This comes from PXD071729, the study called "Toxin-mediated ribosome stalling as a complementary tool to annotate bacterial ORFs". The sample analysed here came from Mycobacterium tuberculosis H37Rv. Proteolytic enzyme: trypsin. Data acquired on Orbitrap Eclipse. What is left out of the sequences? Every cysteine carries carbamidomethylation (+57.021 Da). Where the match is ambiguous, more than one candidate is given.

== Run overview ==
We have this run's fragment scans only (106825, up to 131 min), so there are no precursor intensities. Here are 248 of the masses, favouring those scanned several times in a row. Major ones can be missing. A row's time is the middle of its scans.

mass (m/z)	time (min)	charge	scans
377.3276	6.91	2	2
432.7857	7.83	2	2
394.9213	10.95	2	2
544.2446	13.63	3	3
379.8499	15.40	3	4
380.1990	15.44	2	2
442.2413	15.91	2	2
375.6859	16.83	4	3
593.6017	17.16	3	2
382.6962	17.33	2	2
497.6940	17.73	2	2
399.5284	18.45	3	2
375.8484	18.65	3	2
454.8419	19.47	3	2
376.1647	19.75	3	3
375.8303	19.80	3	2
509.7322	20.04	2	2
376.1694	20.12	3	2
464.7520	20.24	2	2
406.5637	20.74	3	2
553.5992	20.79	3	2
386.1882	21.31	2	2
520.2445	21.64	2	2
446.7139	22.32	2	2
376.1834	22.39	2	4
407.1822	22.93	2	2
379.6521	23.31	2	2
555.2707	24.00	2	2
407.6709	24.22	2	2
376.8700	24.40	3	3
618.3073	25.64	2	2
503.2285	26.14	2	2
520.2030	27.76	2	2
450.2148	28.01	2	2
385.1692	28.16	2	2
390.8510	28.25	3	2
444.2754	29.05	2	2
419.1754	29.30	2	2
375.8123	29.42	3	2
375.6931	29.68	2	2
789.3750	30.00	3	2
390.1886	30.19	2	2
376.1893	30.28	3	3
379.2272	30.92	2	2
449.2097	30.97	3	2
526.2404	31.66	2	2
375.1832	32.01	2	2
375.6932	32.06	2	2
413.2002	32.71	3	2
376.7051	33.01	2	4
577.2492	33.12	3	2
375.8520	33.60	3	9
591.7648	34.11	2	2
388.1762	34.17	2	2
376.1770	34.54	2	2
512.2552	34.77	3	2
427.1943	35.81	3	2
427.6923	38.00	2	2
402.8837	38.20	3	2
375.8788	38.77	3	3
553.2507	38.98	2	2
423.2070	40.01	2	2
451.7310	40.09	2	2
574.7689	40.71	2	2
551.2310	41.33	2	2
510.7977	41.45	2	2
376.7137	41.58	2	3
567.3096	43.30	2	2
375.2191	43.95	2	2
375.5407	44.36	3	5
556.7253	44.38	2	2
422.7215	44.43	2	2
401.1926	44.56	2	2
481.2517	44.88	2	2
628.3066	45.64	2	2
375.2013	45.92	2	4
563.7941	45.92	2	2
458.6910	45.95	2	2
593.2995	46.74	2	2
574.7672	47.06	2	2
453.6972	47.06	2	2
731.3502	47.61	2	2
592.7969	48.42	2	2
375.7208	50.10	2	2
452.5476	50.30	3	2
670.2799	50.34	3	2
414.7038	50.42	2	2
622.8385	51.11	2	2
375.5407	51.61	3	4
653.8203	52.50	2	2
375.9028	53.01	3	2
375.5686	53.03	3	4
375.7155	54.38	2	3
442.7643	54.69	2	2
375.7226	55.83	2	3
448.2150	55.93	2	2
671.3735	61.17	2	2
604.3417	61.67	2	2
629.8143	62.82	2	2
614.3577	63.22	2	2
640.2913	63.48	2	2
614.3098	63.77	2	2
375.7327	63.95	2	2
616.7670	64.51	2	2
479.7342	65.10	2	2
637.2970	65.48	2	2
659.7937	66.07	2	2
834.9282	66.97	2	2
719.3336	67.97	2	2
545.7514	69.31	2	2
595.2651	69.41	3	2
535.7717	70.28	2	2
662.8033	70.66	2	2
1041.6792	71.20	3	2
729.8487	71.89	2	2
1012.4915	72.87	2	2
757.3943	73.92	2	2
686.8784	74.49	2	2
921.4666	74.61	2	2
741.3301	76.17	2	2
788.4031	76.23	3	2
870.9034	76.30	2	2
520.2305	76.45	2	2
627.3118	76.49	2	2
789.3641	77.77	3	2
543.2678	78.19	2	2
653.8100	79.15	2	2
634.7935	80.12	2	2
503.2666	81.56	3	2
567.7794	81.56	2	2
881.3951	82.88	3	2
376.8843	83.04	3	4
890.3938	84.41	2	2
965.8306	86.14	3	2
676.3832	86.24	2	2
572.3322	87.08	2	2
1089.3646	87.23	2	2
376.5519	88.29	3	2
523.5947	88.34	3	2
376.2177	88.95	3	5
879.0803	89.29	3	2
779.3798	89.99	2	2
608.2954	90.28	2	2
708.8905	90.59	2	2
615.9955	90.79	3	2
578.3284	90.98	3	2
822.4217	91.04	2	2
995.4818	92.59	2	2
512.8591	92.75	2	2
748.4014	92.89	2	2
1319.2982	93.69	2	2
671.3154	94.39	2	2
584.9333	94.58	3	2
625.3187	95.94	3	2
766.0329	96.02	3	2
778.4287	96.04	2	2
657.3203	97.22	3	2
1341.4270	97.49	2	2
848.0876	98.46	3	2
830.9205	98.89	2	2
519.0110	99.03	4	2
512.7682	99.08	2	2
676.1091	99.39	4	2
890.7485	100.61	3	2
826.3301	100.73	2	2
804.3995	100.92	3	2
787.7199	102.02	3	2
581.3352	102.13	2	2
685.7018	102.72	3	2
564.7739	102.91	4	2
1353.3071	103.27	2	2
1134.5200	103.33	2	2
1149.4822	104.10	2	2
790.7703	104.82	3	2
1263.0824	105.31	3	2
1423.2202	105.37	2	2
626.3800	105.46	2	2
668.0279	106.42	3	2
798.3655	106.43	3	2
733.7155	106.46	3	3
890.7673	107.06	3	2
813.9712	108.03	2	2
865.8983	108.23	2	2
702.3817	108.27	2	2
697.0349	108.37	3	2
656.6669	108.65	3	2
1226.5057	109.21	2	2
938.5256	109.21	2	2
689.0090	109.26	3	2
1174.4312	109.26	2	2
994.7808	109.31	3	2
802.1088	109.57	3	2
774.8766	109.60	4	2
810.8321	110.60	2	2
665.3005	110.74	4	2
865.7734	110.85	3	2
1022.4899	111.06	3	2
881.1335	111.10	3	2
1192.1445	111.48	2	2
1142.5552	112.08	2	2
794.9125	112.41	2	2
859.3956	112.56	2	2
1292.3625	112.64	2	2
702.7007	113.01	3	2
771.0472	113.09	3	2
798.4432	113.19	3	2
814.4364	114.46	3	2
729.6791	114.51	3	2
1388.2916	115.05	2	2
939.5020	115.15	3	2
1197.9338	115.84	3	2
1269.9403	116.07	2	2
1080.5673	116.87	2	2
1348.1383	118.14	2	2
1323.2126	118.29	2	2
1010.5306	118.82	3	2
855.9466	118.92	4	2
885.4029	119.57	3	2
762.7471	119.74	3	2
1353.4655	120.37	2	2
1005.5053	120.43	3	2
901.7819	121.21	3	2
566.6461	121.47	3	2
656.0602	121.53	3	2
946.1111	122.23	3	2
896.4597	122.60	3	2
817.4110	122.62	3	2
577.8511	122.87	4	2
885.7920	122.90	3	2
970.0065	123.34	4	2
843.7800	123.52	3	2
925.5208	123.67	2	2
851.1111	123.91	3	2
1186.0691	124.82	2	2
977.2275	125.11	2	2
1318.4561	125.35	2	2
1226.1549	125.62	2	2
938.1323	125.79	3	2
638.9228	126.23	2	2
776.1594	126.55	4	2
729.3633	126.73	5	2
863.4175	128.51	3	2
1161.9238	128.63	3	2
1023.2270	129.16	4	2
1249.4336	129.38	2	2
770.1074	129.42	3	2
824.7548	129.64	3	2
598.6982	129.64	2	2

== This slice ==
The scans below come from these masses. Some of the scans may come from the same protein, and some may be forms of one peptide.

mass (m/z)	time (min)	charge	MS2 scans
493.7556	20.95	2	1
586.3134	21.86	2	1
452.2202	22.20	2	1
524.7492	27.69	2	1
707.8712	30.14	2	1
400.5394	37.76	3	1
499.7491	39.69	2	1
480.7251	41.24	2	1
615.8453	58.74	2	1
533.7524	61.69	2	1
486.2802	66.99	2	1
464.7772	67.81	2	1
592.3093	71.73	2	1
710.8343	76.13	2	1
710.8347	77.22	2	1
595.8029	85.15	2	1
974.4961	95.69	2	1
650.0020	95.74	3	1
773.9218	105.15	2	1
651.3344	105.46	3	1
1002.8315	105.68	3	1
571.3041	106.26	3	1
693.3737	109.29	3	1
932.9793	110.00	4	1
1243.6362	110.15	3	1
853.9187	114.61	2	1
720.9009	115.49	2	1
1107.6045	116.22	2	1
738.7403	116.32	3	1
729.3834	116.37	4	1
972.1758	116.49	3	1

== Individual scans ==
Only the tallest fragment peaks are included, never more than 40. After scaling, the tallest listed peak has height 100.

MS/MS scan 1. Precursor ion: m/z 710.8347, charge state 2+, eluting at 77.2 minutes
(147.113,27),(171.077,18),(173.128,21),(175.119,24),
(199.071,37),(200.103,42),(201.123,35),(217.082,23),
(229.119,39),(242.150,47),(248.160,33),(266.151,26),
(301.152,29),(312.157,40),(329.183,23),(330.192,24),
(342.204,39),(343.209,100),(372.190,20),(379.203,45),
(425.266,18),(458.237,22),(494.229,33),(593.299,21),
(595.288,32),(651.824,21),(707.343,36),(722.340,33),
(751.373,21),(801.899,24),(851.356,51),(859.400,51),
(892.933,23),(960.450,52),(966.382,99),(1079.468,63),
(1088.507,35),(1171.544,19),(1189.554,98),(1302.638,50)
Matches:
* IDIIDYDDDPAR [almost certain, 99%]
From: Transcription termination/antitermination protein NusA (nusA, P9WIV3)
Peak assignments: 175.119 [y1], 201.123 [a2], 229.119 [b2], 342.204 [b3], 343.209 [y3], 458.237 [y4], 851.356 [y7], 966.382 [y8], 1079.468 [y9]

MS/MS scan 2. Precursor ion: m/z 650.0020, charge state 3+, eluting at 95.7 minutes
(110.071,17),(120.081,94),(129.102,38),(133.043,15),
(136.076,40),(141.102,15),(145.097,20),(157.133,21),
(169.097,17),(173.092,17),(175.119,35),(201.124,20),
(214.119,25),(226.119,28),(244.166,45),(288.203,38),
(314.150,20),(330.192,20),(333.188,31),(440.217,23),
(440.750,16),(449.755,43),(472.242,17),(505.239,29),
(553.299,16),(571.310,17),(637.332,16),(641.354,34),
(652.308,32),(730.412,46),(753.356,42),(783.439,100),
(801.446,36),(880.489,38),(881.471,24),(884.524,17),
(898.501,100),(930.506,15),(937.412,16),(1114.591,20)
Matches:
* TALDAVTACFPAGTLSGAPK [highly likely, 90%]
From: Anthranilate synthase component 1 (trpE, P9WFX3)
Peak assignments: 120.081 [Imm-F], 129.102 [y1-H2O], 133.043 [Imm-C(cam)], 141.102 [int. PA-CO], 145.097 [a2], 169.097 [int. PA], 173.092 [b2], 201.124 [int. VT], 226.119 [int. PAG], 244.166 [y2], 440.750 [y10-H2O++], 449.755 [y10++], 472.242 [b5], 553.299 [b6-H2O], 571.310 [b6], 730.412 [y8], 783.439 [y9-H2O], 801.446 [y9], 880.489 [y10-H2O], 881.471 [y10-NH3], 898.501 [y10]

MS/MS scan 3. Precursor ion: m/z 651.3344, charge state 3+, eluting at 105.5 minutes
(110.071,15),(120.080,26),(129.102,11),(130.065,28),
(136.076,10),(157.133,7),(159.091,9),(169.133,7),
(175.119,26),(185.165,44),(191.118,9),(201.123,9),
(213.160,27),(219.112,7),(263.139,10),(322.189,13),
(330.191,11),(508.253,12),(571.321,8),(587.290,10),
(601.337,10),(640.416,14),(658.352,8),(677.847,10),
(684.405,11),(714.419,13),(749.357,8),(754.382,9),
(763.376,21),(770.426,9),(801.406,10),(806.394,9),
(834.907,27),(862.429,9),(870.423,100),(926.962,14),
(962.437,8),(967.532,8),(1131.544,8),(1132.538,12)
Matches:
* VLAGAADRDVTEFVGEFR [almost certain, 99%]
From: Conserved protein (Rv2548A, I6XEK2)
Peak assignments: 120.080 [Imm-F], 175.119 [y1], 185.165 [a2], 201.123 [int. VT], 213.160 [b2], 322.189 [y2], 508.253 [y4], 677.847 [y11++], 754.382 [y6], 806.394 [y14++], 834.907 [y15++], 870.423 [y16++], 926.962 [y17++]

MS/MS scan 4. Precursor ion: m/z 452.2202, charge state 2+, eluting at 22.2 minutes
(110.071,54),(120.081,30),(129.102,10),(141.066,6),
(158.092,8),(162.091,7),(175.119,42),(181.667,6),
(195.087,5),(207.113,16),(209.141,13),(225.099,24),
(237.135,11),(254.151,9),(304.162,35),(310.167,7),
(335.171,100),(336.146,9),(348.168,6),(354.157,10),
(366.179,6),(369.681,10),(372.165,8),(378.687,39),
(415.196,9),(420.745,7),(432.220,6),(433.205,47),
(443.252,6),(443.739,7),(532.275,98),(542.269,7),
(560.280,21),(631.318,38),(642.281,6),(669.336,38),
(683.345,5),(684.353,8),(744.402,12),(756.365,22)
Matches:
* FSHVEER [almost certain, 99%]
From: Conserved protein (Rv2548A, I6XEK2)
Peak assignments: 110.071 [Imm-H], 120.081 [Imm-F], 158.092 [y1-NH3], 175.119 [y1], 207.113 [a2], 209.141 [int. HV-CO], 225.099 [int. SH], 237.135 [int. HV], 304.162 [y2], 335.171 [y5++], 348.168 [int. HVE-H2O], 354.157 [b3-H2O], 366.179 [int. HVE], 369.681 [y6-H2O++], 372.165 [b3], 378.687 [y6++], 415.196 [y3-H2O], 433.205 [y3], 532.275 [y4], 669.336 [y5], 756.365 [y6]
Looks chimeric with: GTLAQQER/2 at m/z 451.74, with 432.220 [y3], 560.280 [y4], 631.318 [y5], 744.402 [y6]

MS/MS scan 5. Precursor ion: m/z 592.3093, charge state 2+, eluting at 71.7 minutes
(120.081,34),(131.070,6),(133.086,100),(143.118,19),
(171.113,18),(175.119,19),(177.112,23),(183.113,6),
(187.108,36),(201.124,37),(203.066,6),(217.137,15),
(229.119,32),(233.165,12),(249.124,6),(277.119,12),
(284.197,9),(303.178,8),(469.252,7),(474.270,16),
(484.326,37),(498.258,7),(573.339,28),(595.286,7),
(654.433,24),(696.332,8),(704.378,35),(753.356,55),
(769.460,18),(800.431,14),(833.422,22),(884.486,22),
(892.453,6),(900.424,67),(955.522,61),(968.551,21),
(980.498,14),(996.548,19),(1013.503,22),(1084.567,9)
Matches:
* AVIFGTYEQR [almost certain, 99%]
From: UPF0098 protein Rv2140c (Rv2140c, P9WFN1)
Peak assignments: 120.081 [Imm-F], 143.118 [a2], 171.113 [b2], 175.119 [y1], 284.197 [b3], 303.178 [y2], 595.286 [y4], 696.332 [y5], 753.356 [y6], 900.424 [y7], 1013.503 [y8]
Looks chimeric with: SDFEMVEVAR/2 at m/z 591.78, with 203.066 [b2], 474.270 [y4], 573.339 [y5], 704.378 [y6], 833.422 [y7]

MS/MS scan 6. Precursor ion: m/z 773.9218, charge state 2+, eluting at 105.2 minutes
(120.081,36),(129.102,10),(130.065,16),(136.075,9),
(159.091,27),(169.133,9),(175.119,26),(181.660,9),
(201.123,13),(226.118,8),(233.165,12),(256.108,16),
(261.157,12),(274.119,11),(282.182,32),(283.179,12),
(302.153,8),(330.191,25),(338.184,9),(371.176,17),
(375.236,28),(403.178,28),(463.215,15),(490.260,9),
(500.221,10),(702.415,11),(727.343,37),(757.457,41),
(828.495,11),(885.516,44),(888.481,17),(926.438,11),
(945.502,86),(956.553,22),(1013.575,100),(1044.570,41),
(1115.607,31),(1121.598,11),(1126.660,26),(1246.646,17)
Matches:
* WSFIGAGAPTALTVR [almost certain, 99%]
From: Anthranilate synthase component 1 (trpE, P9WFX3)
Peak assignments: 120.081 [Imm-F], 159.091 [Imm-W], 175.119 [y1], 226.118 [int. GAP], 256.108 [b2-H2O], 274.119 [b2], 375.236 [y3], 403.178 [b3-H2O], 757.457 [y7], 828.495 [y8], 885.516 [y9], 956.553 [y10], 1013.575 [y11], 1126.660 [y12]
Looks chimeric with: LSVMAVGGELVDISR/2 at m/z 773.42, with 201.123 [b2], 490.260 [y4], 702.415 [y6], 888.481 [y8], 945.502 [y9], 1044.570 [y10], 1115.607 [y11], 1246.646 [y12]

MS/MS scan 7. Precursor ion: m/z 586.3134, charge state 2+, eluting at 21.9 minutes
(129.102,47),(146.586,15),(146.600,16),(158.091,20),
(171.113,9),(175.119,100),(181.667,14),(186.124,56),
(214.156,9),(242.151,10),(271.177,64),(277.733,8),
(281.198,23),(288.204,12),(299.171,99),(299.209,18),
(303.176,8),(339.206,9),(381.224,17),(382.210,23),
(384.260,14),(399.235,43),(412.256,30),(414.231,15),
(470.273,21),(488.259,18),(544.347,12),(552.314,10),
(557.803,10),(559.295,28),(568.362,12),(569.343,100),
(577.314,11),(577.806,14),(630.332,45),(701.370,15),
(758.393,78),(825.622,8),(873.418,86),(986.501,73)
Matches:
* GKLDGAAAGQQR [almost certain, 99%]
From: Conserved protein (Rv2548A, I6XEK2)
Peak assignments: 158.091 [y1-NH3], 175.119 [y1], 186.124 [b2], 281.198 [b3-H2O], 299.209 [b3], 303.176 [y2], 414.231 [b4], 488.259 [y4], 557.803 [y11++], 559.295 [y5], 630.332 [y6], 701.370 [y7], 758.393 [y8], 873.418 [y9], 986.501 [y10]

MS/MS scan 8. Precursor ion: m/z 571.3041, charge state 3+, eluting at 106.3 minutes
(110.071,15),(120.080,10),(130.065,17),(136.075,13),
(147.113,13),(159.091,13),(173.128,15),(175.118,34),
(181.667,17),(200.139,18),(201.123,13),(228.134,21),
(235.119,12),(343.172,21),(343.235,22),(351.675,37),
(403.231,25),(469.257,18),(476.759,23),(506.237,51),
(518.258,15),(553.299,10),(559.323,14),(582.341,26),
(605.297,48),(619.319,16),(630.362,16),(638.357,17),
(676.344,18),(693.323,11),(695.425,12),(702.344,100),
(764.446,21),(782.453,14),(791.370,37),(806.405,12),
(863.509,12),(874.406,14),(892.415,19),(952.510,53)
Matches:
* IAFHLLSVEPSDIDR [almost certain, 99%]
From: Recombination protein RecR (recR, P9WHI3)
Peak assignments: 110.071 [Imm-H], 120.080 [Imm-F], 173.128 [int. LS-CO], 175.118 [y1], 201.123 [int. LS], 351.675 [y6++], 403.231 [y3], 469.257 [b4], 518.258 [y4], 582.341 [b5], 695.425 [b6], 702.344 [y6], 764.446 [b7-H2O], 782.453 [b7], 863.509 [b8-H2O]
Looks chimeric with: RGEYLGDTVQVIPHITDEIK/4 at m/z 571.55, with 147.113 [y1], 343.172 [b3], 506.237 [b4], 619.319 [b5], 676.344 [b6], 791.370 [b7], 892.415 [b8], 952.510 [y8]

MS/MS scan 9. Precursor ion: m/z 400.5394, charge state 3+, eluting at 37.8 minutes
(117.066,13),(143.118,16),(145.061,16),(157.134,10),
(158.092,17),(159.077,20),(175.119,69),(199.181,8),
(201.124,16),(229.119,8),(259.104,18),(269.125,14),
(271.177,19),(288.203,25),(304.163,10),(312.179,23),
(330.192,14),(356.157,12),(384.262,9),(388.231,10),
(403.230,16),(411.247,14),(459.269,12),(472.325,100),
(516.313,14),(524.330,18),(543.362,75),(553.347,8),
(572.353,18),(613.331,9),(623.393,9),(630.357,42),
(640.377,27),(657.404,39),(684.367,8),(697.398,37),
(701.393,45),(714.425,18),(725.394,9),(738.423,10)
Matches:
* DASSTDVIVHR [almost certain, 99%]
From: Dioxygenase (Rv0913c, I6Y551)
Peak assignments: 158.092 [y1-NH3], 159.077 [a2], 175.119 [y1], 312.179 [y2], 411.247 [y3], 524.330 [y4], 623.393 [y5], 738.423 [y6]
Looks chimeric with: SGNAALLR/2 at m/z 401.23, with 145.061 [b2], 259.104 [b3], 288.203 [y2], 472.325 [y4], 543.362 [y5], 657.404 [y6], 714.425 [y7]

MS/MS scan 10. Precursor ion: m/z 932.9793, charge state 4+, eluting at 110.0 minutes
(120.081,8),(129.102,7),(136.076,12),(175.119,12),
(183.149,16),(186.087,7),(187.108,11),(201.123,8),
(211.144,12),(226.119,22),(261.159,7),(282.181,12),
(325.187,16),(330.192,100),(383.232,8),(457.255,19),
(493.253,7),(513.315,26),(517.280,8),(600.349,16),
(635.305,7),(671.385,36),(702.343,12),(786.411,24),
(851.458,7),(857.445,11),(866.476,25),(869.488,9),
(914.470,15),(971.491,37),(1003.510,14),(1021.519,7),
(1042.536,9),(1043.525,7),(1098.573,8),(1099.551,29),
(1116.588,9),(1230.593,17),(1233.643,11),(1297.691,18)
Matches:
* LPSFSLTSTSITDGQPLATPQVSGIMGAGGADASPQLR [highly likely, 90%]
From: UPF0098 protein Rv2140c (Rv2140c, P9WFN1)
Peak assignments: 120.081 [Imm-F], 175.119 [y1], 183.149 [a2], 186.087 [int. GQ], 187.108 [int. VS], 201.123 [int. SL], 211.144 [b2], 226.119 [int. QP], 282.181 [int. PLA], 325.187 [int. PQV], 383.232 [int. PLAT], 513.315 [y4], 600.349 [y5], 671.385 [y6], 786.411 [y7], 857.445 [y8], 914.470 [y9], 971.491 [y10], 1003.510 [b10-H2O], 1021.519 [b10], 1042.536 [y11], 1099.551 [y12], 1116.588 [b11-H2O], 1230.593 [y13]

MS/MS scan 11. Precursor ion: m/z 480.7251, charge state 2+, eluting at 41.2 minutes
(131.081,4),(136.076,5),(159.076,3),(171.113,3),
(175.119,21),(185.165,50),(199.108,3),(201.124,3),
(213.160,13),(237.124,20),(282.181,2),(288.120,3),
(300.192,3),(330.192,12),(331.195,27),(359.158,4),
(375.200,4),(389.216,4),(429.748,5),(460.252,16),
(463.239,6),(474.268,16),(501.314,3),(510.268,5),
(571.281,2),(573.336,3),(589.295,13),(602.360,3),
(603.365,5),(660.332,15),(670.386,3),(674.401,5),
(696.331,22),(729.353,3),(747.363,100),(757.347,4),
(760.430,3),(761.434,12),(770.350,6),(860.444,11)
Matches:
* TYGEFSTR [highly likely, 90%]
From: Transcription termination/antitermination protein NusA (nusA, P9WIV3)
Peak assignments: 136.076 [Imm-Y], 175.119 [y1], 237.124 [a2], 510.268 [y4], 696.331 [y6]
Looks chimeric with: VLSAEAVDR/2 at m/z 480.26, with 213.160 [b2], 300.192 [b3], 389.216 [y3], 460.252 [y4], 589.295 [y5], 660.332 [y6], 747.363 [y7], 860.444 [y8]

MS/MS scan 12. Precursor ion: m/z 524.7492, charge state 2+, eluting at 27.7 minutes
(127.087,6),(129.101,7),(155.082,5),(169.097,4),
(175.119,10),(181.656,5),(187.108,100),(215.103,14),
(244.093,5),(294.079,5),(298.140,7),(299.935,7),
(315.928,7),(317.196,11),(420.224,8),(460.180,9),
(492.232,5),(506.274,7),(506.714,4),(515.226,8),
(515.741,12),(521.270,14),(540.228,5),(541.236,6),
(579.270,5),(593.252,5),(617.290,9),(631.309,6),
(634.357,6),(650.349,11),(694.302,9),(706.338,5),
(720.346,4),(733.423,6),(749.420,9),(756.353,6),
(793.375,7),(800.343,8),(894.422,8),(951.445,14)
Matches:
* PGTSLSESDR [almost certain, 99%]
From: ESX-2 secretion system protein EccE2 (eccE2, P9WJE7)
Peak assignments: 127.087 [a2], 155.082 [b2], 175.119 [y1], 515.741 [precursor-H2O++], 593.252 [y5], 706.338 [y6], 793.375 [y7], 894.422 [y8], 951.445 [y9]

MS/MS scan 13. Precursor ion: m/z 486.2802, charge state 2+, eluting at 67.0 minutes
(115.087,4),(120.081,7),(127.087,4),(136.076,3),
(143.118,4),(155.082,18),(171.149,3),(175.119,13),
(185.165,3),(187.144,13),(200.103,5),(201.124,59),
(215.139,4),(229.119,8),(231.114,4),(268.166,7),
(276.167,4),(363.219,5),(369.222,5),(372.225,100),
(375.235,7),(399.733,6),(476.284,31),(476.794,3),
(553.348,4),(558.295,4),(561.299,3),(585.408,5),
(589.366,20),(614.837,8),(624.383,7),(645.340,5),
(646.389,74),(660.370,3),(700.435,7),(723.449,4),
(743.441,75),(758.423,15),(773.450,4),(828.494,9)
Matches:
* DIPGLTVTR [almost certain, 99%]
From: Recombination protein RecR (recR, P9WHI3)
Peak assignments: 127.087 [int. PG-CO], 155.082 [int. PG], 175.119 [y1], 187.144 [int. LT-CO], 201.124 [a2], 215.139 [int. LT], 229.119 [b2], 268.166 [int. IPG], 276.167 [y2], 363.219 [y7-H2O++], 372.225 [y7++], 375.235 [y3], 476.284 [y4], 589.366 [y5], 646.389 [y6], 743.441 [y7]
Looks chimeric with: AAGADALIIR/2 at m/z 485.79, with 200.103 [b3], 585.408 [y5], 700.435 [y6], 828.494 [y8]

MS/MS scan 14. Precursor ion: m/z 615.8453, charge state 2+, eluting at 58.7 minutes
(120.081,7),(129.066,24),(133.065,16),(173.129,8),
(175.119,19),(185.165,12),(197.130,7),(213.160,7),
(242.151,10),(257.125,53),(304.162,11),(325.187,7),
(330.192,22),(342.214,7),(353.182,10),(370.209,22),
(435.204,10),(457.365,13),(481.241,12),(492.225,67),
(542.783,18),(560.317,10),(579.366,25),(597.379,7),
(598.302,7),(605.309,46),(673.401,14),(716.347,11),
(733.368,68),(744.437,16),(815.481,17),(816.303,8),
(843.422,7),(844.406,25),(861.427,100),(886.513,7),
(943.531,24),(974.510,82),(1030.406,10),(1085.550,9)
Matches:
* TSVGAAAISVAQR [highly likely, 90%]
From: ESX-2 secretion system protein EccE2 (eccE2, P9WJE7)
Peak assignments: 175.119 [y1], 560.317 [y5], 673.401 [y6], 744.437 [y7], 815.481 [y8], 886.513 [y9], 943.531 [y10]
Looks chimeric with: GAQLQQLGMER/2 at m/z 615.82, with 129.066 [b2], 257.125 [b3], 304.162 [y2], 370.209 [b4], 435.204 [y3], 492.225 [y4], 605.309 [y5], 733.368 [y6], 861.427 [y7], 974.510 [y8]

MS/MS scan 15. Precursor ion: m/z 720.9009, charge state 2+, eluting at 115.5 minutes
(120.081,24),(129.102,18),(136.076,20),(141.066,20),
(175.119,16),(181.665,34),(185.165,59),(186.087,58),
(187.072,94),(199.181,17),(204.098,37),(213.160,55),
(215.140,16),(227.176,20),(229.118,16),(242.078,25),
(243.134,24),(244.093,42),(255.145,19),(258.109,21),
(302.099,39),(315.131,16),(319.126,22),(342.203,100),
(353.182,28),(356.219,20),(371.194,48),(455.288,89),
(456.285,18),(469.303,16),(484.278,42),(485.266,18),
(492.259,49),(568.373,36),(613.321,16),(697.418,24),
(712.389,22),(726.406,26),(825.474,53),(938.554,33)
Matches:
* IVELIEQLIADQG [almost certain, 99%]
From: Conserved protein (Rv2548A, I6XEK2)
Peak assignments: 185.165 [a2], 186.087 [y2-H2O], 187.072 [y2-NH3], 199.181 [int. LI-CO], 204.098 [y2], 213.160 [b2], 215.140 [int. EL-CO], 227.176 [int. LI], 229.118 [int. VE], 243.134 [int. EL], 244.093 [int. DQ], 258.109 [int. EQ], 302.099 [y3-NH3], 315.131 [int. ADQ], 319.126 [y3], 342.203 [b3], 353.182 [int. IEQ-H2O], 356.219 [int. ELI], 371.194 [int. IEQ], 455.288 [b4], 484.278 [int. LIEQ], 485.266 [int. ELIE], 568.373 [b5], 697.418 [b6], 712.389 [precursor-NH3++], 825.474 [b7], 938.554 [b8]

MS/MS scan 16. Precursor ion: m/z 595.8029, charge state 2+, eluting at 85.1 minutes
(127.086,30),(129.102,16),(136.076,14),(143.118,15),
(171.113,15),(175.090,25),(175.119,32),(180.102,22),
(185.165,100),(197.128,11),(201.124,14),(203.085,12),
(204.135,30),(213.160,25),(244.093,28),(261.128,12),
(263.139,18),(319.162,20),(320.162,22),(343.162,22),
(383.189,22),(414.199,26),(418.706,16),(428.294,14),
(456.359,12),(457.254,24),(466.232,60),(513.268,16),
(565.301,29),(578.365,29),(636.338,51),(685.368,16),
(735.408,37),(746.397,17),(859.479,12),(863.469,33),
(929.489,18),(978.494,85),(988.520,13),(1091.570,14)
Matches:
* AMELIEEVEK [highly likely, 90%]
From: Anthranilate synthase component 1 (trpE, P9WFX3)
Peak assignments: 129.102 [y1-H2O], 175.090 [a2], 203.085 [b2], 746.397 [y6], 859.479 [y7], 988.520 [y8]
Looks chimeric with: VLDGAVAVFDGK/2 at m/z 595.82, with 204.135 [y2], 213.160 [b2], 319.162 [y3], 466.232 [y4], 565.301 [y5], 636.338 [y6], 735.408 [y7], 978.494 [y10], 1091.570 [y11]

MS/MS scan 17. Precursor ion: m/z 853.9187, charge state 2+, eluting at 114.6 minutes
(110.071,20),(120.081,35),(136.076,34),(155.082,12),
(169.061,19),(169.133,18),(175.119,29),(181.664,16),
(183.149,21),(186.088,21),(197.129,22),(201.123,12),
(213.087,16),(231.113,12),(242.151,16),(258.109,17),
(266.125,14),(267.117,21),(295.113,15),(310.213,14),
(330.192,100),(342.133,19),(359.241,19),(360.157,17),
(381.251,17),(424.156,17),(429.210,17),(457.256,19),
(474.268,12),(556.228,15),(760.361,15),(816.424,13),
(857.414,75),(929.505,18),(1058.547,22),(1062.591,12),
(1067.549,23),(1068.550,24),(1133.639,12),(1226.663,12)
Matches:
* M(+15.99)FEGPVQDLIDELGK [about even, 60%]
From: Recombination protein RecR (recR, P9WHI3), if the peptide is right
Peak assignments: 120.081 [Imm-F], 231.113 [b2-CH4SO], 267.117 [a2], 295.113 [b2], 360.157 [b3-CH4SO], 424.156 [b3], 1226.663 [y11]
Looks chimeric with: KLGIPVIAILDTNCDPDEVDYPIPGNDDAIR/4 at m/z 852.93, with 175.119 [y1], 359.241 [y3], 474.268 [y4], 760.361 [y7], 857.414 [y8], 1067.549 [y10]

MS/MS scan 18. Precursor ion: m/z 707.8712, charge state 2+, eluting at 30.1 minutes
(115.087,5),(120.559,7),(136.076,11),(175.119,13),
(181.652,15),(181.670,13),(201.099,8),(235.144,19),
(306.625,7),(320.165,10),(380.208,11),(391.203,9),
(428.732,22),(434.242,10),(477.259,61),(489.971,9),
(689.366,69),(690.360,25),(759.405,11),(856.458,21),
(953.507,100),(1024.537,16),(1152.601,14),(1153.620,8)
Matches:
* YVGAAPPPGHGVHR [almost certain, 99%]
From: UPF0098 protein Rv2140c (Rv2140c, P9WFN1)
Peak assignments: 136.076 [Imm-Y], 175.119 [y1], 235.144 [a2], 320.165 [b3], 380.208 [y7++], 391.203 [b4], 428.732 [y8++], 477.259 [y9++], 759.405 [y7], 856.458 [y8], 953.507 [y9], 1024.537 [y10], 1152.601 [y12]

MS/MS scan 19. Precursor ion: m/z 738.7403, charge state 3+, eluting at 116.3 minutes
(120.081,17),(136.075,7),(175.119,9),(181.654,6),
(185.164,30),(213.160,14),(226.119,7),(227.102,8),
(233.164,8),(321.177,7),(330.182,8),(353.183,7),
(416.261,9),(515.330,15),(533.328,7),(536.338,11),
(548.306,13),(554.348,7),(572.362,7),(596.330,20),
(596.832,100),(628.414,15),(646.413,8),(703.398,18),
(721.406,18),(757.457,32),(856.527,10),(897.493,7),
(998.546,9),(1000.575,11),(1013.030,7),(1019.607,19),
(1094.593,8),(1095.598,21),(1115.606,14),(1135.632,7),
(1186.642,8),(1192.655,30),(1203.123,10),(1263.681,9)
Matches:
* LFSLEVPEIADGSVEIVAVAR [highly likely, 90%]
From: Transcription termination/antitermination protein NusA (nusA, P9WIV3)
Peak assignments: 120.081 [Imm-F], 175.119 [y1], 233.164 [a2], 330.182 [b3-H2O], 416.261 [y4], 515.330 [y5], 628.414 [y6], 757.457 [y7], 856.527 [y8], 1000.575 [y10], 1115.606 [y11], 1186.642 [y12]

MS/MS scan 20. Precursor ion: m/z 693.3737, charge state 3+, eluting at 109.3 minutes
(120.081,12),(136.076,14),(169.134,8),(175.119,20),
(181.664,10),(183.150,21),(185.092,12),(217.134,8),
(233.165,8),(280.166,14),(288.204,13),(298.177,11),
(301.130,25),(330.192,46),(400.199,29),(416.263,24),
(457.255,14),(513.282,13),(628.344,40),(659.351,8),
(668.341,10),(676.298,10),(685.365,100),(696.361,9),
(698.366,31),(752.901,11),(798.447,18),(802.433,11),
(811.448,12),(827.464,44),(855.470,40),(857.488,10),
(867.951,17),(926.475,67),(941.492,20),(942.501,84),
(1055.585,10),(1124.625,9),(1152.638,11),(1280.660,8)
Matches:
* YHVLGGALDPLSGIGPDQLR [almost certain, 99%]
From: Recombination protein RecR (recR, P9WHI3)
Peak assignments: 136.076 [Imm-Y], 175.119 [y1], 280.166 [int. PLS-H2O], 288.204 [y2], 298.177 [int. PLS], 301.130 [b2], 400.199 [b3], 416.263 [y3], 513.282 [b4], 628.344 [y5], 668.341 [y6-NH3], 685.365 [y6], 698.366 [b7], 798.447 [y7], 811.448 [b8], 855.470 [y8], 926.475 [b9], 942.501 [y9], 1055.585 [y10], 1152.638 [y11], 1280.660 [b13]

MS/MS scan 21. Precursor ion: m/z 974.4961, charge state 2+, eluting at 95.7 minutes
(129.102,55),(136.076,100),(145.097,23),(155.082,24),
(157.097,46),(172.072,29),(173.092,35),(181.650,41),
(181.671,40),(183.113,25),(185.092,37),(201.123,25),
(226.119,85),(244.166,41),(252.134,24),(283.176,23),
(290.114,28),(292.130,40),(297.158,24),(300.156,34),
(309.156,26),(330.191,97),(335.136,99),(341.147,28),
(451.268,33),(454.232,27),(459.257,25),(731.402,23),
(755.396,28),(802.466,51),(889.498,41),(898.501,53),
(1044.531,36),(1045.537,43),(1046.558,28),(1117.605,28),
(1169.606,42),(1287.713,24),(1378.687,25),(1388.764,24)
Same neutral mass as scan 2, in a different charge state and at about the same time. Recurring here: scan 2's b2, y2 and y10.
Matches:
* TALDAVTACFPAGTLSGAPK [about even, 60%]
From: Anthranilate synthase component 1 (trpE, P9WFX3), if the peptide is right
Peak assignments: 129.102 [y1-H2O], 145.097 [a2], 155.082 [b2-H2O], 173.092 [b2], 244.166 [y2], 454.232 [b5-H2O], 459.257 [y5], 898.501 [y10]

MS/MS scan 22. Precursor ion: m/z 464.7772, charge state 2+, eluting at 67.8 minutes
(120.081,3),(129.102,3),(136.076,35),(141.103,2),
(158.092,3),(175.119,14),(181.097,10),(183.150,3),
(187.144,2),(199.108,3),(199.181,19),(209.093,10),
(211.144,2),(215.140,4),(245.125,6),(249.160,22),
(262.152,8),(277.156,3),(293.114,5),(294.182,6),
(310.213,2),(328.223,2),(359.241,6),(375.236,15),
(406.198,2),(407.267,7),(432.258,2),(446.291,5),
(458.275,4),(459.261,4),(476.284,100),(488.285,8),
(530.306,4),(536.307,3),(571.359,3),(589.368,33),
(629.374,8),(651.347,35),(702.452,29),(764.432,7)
Matches:
* EPLITLSR [almost certain, 99%]
From: Transcription termination/antitermination protein NusA (nusA, P9WIV3)
Peak assignments: 158.092 [y1-NH3], 175.119 [y1], 183.150 [int. PL-CO], 187.144 [int. IT-CO], 199.108 [a2], 209.093 [b2-H2O], 211.144 [int. PL], 215.140 [int. IT], 245.125 [y2-NH3], 262.152 [y2], 310.213 [int. LIT-H2O], 328.223 [int. LIT], 375.236 [y3], 458.275 [y4-H2O], 459.261 [y4-NH3], 476.284 [y4], 536.307 [b5-H2O], 571.359 [y5-H2O], 589.368 [y5], 702.452 [y6]
Looks chimeric with: YLYEIAR/2 at m/z 464.25, with 277.156 [b2], 359.241 [y3], 488.285 [y4], 651.347 [y5], 764.432 [y6]

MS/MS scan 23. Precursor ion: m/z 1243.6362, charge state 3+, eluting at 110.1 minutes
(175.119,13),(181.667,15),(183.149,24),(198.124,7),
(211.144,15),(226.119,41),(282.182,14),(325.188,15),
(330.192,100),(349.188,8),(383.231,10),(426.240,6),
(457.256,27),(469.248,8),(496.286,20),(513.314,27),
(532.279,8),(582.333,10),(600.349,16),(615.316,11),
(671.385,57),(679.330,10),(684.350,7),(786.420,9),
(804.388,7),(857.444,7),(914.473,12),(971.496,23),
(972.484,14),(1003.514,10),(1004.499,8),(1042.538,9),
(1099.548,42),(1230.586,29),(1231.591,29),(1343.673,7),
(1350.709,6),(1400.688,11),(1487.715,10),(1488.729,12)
The same neutral mass as scan 10, in a different charge state and at about the same time. Shared peaks include that scan's y6, y7, y8, y9, y10, y11, y12 and y13.
Matches:
* LPSFSLTSTSITDGQPLATPQVSGIMGAGGADASPQLR [highly likely, 90%]
From: UPF0098 protein Rv2140c (Rv2140c, P9WFN1)
Peak assignments: 175.119 [y1], 183.149 [a2], 198.124 [int. QP-CO], 211.144 [b2], 226.119 [int. QP], 282.182 [int. PLA], 325.188 [int. PQV], 383.231 [int. PLAT], 496.286 [y4-NH3], 513.314 [y4], 532.279 [b5], 582.333 [y5-H2O], 600.349 [y5], 671.385 [y6], 786.420 [y7], 857.444 [y8], 914.473 [y9], 971.496 [y10], 1003.514 [b10-H2O], 1042.538 [y11], 1099.548 [y12], 1230.586 [y13], 1231.591 [y13 isotope], 1343.673 [y14], 1400.688 [y15], 1487.715 [y16], 1488.729 [y16 isotope]

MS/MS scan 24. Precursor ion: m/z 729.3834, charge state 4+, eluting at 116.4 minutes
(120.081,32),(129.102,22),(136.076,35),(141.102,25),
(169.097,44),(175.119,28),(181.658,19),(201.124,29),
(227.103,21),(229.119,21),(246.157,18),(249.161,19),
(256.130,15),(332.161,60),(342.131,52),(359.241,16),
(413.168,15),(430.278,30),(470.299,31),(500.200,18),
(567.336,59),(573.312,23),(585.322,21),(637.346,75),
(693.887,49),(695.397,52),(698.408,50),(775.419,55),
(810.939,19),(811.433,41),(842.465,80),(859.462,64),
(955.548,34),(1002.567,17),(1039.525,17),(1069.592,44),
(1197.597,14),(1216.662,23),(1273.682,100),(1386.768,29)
Matches:
* VEKLDLPEDASPAYLGFNLFQHAIAR [almost certain, 99%]
From: UPF0098 protein Rv2140c (Rv2140c, P9WFN1)
Peak assignments: 120.081 [Imm-F], 136.076 [Imm-Y], 141.102 [int. PA-CO], 169.097 [int. PA], 175.119 [y1], 201.124 [a2], 227.103 [int. PE], 229.119 [b2], 246.157 [y2], 256.130 [int. ASP], 332.161 [int. PAY], 342.131 [int. PED], 359.241 [y3], 413.168 [int. PEDA], 430.278 [y4], 470.299 [b4], 500.200 [int. PEDAS], 567.336 [y5], 573.312 [y15+++], 585.322 [b5], 637.346 [y11++], 693.887 [y12++], 695.397 [y6], 698.408 [b6], 775.419 [y13++], 810.939 [y14++], 842.465 [y7], 859.462 [y15++], 955.548 [y8], 1039.525 [b9], 1069.592 [y9], 1197.597 [b11], 1216.662 [y10], 1273.682 [y11], 1386.768 [y12]

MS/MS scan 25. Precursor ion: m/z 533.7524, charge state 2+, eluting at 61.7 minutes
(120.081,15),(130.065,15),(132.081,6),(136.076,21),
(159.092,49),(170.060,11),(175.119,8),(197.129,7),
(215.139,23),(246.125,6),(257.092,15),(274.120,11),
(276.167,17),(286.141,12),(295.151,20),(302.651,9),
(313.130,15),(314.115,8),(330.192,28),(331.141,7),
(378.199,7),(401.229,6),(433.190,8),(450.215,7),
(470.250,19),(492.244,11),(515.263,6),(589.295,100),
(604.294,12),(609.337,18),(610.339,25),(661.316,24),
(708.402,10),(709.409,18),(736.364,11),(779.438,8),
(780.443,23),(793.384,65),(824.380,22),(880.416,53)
Matches:
* WSGFPSETR [almost certain, 99%]
From: UPF0098 protein Rv2140c (Rv2140c, P9WFN1)
Peak assignments: 120.081 [Imm-F], 159.092 [Imm-W], 175.119 [y1], 246.125 [a2], 274.120 [b2], 276.167 [y2], 295.151 [y5++], 313.130 [b3-H2O], 331.141 [b3], 492.244 [y4], 589.295 [y5], 736.364 [y6], 793.384 [y7], 880.416 [y8]
Looks chimeric with: ADVAVGTLYR/2 at m/z 532.79, with 286.141 [b3], 609.337 [y5], 708.402 [y6], 779.438 [y7]

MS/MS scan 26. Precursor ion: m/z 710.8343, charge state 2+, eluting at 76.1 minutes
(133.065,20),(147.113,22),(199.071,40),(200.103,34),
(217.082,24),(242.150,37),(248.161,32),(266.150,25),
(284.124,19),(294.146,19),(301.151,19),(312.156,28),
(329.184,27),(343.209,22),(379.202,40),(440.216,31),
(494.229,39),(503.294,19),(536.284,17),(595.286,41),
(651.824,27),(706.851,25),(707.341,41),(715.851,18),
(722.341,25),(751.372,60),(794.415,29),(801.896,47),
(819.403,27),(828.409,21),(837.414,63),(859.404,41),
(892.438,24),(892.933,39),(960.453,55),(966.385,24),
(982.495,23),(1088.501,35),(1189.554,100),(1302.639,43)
Matches:
* IDIIDYDDDPAR [about even, 60%]
From: Transcription termination/antitermination protein NusA (nusA, P9WIV3), if the peptide is right
Peak assignments: 343.209 [y3], 966.385 [y8]

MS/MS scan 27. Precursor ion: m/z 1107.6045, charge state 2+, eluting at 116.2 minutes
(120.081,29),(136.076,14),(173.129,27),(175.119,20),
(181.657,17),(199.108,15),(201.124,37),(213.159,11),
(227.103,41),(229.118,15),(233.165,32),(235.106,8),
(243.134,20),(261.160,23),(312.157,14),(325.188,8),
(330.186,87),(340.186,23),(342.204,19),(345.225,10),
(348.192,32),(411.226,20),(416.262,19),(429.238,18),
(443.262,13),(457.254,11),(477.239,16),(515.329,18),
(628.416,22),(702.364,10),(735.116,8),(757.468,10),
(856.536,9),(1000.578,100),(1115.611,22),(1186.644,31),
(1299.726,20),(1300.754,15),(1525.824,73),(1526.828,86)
Same neutral mass as scan 19, in a different charge state and at about the same time. Shared peaks include scan 19's y1, y4, y5, y6, y10, y11 and y12.
Matches:
* LFSLEVPEIADGSVEIVAVAR [almost certain, 99%]
From: Transcription termination/antitermination protein NusA (nusA, P9WIV3)
Peak assignments: 120.081 [Imm-F], 173.129 [int. SL-CO], 175.119 [y1], 199.108 [int. PE-CO], 201.124 [int. SL], 213.159 [int. IV], 227.103 [int. PE], 229.118 [int. EV], 233.165 [a2], 235.106 [int. FS], 243.134 [int. LE], 261.160 [b2], 340.186 [int. PEI], 342.204 [int. LEV], 345.225 [y3], 348.192 [b3], 411.226 [int. PEIA], 416.262 [y4], 443.262 [b4-H2O], 515.329 [y5], 628.416 [y6], 1000.578 [y10], 1115.611 [y11], 1186.644 [y12], 1299.726 [y13], 1525.824 [y15], 1526.828 [y15 isotope]

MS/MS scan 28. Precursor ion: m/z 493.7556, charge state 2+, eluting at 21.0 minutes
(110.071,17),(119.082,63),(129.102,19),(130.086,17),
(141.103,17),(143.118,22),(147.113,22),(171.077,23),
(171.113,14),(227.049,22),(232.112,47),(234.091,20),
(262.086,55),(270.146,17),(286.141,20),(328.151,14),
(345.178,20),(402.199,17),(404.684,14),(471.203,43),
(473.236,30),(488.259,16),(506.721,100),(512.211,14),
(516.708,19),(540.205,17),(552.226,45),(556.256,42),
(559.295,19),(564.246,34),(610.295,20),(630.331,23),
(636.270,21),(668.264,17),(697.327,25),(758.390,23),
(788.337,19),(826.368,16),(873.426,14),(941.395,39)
Compared with scan 7, this peptide measures about 185.12 Da lighter. The peaks in common include scan 7's y4, y5, y6, y8 and y9.
Matches:
* LDGAAAGQQR [highly likely, 90%]
From: Conserved protein (Rv2548A, I6XEK2)
Peak assignments: 286.141 [b3], 488.259 [y4], 559.295 [y5], 630.331 [y6], 758.390 [y8], 873.426 [y9]

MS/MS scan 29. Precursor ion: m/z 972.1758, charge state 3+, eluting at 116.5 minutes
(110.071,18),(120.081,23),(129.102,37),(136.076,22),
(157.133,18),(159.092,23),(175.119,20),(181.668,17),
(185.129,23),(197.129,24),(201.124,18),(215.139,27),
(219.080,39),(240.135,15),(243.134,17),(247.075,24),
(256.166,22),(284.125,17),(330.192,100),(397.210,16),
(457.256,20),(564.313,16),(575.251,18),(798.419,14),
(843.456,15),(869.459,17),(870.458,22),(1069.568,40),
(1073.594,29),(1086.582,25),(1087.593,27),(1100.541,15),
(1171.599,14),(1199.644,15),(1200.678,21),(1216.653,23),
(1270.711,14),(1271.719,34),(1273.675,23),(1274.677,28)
Same neutral mass as scan 24, at another charge and at about the same time. Shared peaks include scan 24's y1, y10 and y11.
Matches:
* VEKLDLPEDASPAYLGFNLFQHAIAR [about even, 60%]
From: UPF0098 protein Rv2140c (Rv2140c, P9WFN1), if the peptide is right
Peak assignments: 110.071 [Imm-H], 120.081 [Imm-F], 136.076 [Imm-Y], 175.119 [y1], 201.124 [a2], 1100.541 [y20-NH3++], 1199.644 [y10-NH3], 1216.653 [y10], 1273.675 [y11], 1274.677 [y11 isotope]

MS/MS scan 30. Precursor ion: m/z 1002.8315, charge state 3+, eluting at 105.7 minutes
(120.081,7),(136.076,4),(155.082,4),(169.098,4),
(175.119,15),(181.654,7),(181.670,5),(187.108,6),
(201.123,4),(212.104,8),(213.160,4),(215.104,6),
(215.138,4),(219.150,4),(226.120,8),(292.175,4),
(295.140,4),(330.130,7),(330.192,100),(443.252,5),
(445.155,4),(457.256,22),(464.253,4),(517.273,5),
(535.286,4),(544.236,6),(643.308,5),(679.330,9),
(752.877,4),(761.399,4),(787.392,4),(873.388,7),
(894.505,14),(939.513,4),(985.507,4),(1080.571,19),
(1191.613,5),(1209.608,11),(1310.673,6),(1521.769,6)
Matches:
* VDDVDVTEVIIATDPNTEGEATATYLVR [highly likely, 90%]
From: Recombination protein RecR (recR, P9WHI3)
Peak assignments: 136.076 [Imm-Y], 175.119 [y1], 187.108 [a2], 215.104 [b2], 330.130 [b3], 443.252 [int. TEVI], 445.155 [int. DDVD], 544.236 [b5], 752.877 [y14-NH3++], 873.388 [b8], 894.505 [y8], 1080.571 [y10], 1191.613 [y11-H2O], 1209.608 [y11], 1310.673 [y12], 1521.769 [y14]

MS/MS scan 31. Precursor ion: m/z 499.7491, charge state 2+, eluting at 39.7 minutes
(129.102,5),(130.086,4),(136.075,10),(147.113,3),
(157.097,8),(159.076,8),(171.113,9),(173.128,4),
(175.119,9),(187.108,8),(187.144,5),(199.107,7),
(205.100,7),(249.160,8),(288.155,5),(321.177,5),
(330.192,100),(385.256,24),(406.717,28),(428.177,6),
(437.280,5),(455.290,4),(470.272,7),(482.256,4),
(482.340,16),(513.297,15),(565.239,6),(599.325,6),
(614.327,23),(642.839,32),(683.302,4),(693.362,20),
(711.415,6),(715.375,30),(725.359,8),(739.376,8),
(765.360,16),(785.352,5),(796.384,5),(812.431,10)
Matches:
* DAPTGGDPLR [almost certain, 99%]
From: Anthranilate synthase component 1 (trpE, P9WFX3)
Peak assignments: 159.076 [a2], 175.119 [y1], 385.256 [y3], 406.717 [y8++], 428.177 [int. PTGGD], 614.327 [y6], 715.375 [y7], 812.431 [y8]

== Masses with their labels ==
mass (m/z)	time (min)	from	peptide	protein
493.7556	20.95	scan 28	LDGAAAGQQR	Conserved protein (I6XEK2)
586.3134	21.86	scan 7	GKLDGAAAGQQR	Conserved protein (I6XEK2)
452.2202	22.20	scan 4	FSHVEER	Conserved protein (I6XEK2)
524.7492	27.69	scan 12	PGTSLSESDR	eccE2
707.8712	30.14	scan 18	YVGAAPPPGHGVHR	Rv2140c
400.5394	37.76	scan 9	DASSTDVIVHR	Dioxygenase (I6Y551)
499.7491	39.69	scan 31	DAPTGGDPLR	trpE
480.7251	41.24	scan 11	TYGEFSTR	nusA
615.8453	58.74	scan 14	TSVGAAAISVAQR	eccE2
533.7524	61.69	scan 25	WSGFPSETR	Rv2140c
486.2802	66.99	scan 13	DIPGLTVTR	recR
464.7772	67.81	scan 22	EPLITLSR	nusA
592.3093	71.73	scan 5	AVIFGTYEQR	Rv2140c
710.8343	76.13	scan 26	IDIIDYDDDPAR (uncertain)	nusA, if the peptide is right
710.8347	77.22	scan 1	IDIIDYDDDPAR	nusA
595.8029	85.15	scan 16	AMELIEEVEK	trpE
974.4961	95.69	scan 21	TALDAVTACFPAGTLSGAPK (uncertain)	trpE, if the peptide is right
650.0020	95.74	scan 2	TALDAVTACFPAGTLSGAPK	trpE
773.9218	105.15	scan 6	WSFIGAGAPTALTVR	trpE
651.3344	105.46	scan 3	VLAGAADRDVTEFVGEFR	Conserved protein (I6XEK2)
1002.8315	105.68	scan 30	VDDVDVTEVIIATDPNTEGEATATYLVR	recR
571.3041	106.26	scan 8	IAFHLLSVEPSDIDR	recR
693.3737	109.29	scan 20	YHVLGGALDPLSGIGPDQLR	recR
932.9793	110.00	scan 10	LPSFSLTSTSITDGQPLATPQVSGIMGAGGADASPQLR	Rv2140c
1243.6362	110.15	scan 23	LPSFSLTSTSITDGQPLATPQVSGIMGAGGADASPQLR	Rv2140c
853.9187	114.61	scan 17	M(+15.99)FEGPVQDLIDELGK (uncertain)	recR, if the peptide is right
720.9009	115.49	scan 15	IVELIEQLIADQG	Conserved protein (I6XEK2)
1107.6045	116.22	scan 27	LFSLEVPEIADGSVEIVAVAR	nusA
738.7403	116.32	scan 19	LFSLEVPEIADGSVEIVAVAR	nusA
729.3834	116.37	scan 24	VEKLDLPEDASPAYLGFNLFQHAIAR	Rv2140c
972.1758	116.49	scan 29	VEKLDLPEDASPAYLGFNLFQHAIAR (uncertain)	Rv2140c, if the peptide is right

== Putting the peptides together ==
- Scans 1, 11, 19, 22 and 27: 4 peptides of Transcription termination/antitermination protein NusA (nusA, P9WIV3). These scans cover residues 103-110, 176-183, 192-212 and 255-266 of its 347 residues. Scan 26 may belong here too.
- Scans 2, 6, 16 and 31: 4 peptides of Anthranilate synthase component 1 (trpE, P9WFX3). These scans cover residues 66-80, 93-102, 402-421 and 424-433 of its 516 residues. Scan 21 may belong here too.
- Scans 3, 4, 7, 15 and 28: 5 peptides of Conserved protein (Rv2548A, I6XEK2). These scans cover residues 36-53, 81-87 and 100-124 of its 124 residues.
- Scans 5, 10, 18, 23, 24 and 25: 5 peptides of UPF0098 protein Rv2140c (Rv2140c, P9WFN1). These scans cover residues 14-60, 118-131 and 141-176 of its 176 residues. Scan 29 may belong here too.
- Scans 8, 13, 20 and 30: 4 peptides of Recombination protein RecR (recR, P9WHI3). These scans cover residues 27-41, 103-122, 134-161 and 165-173 of its 203 residues. Scan 17 may belong here too.
- Scans 12 and 14: 2 peptides of ESX-2 secretion system protein EccE2 (eccE2, P9WJE7). These scans cover residues 197-209 and 479-488 of its 537 residues.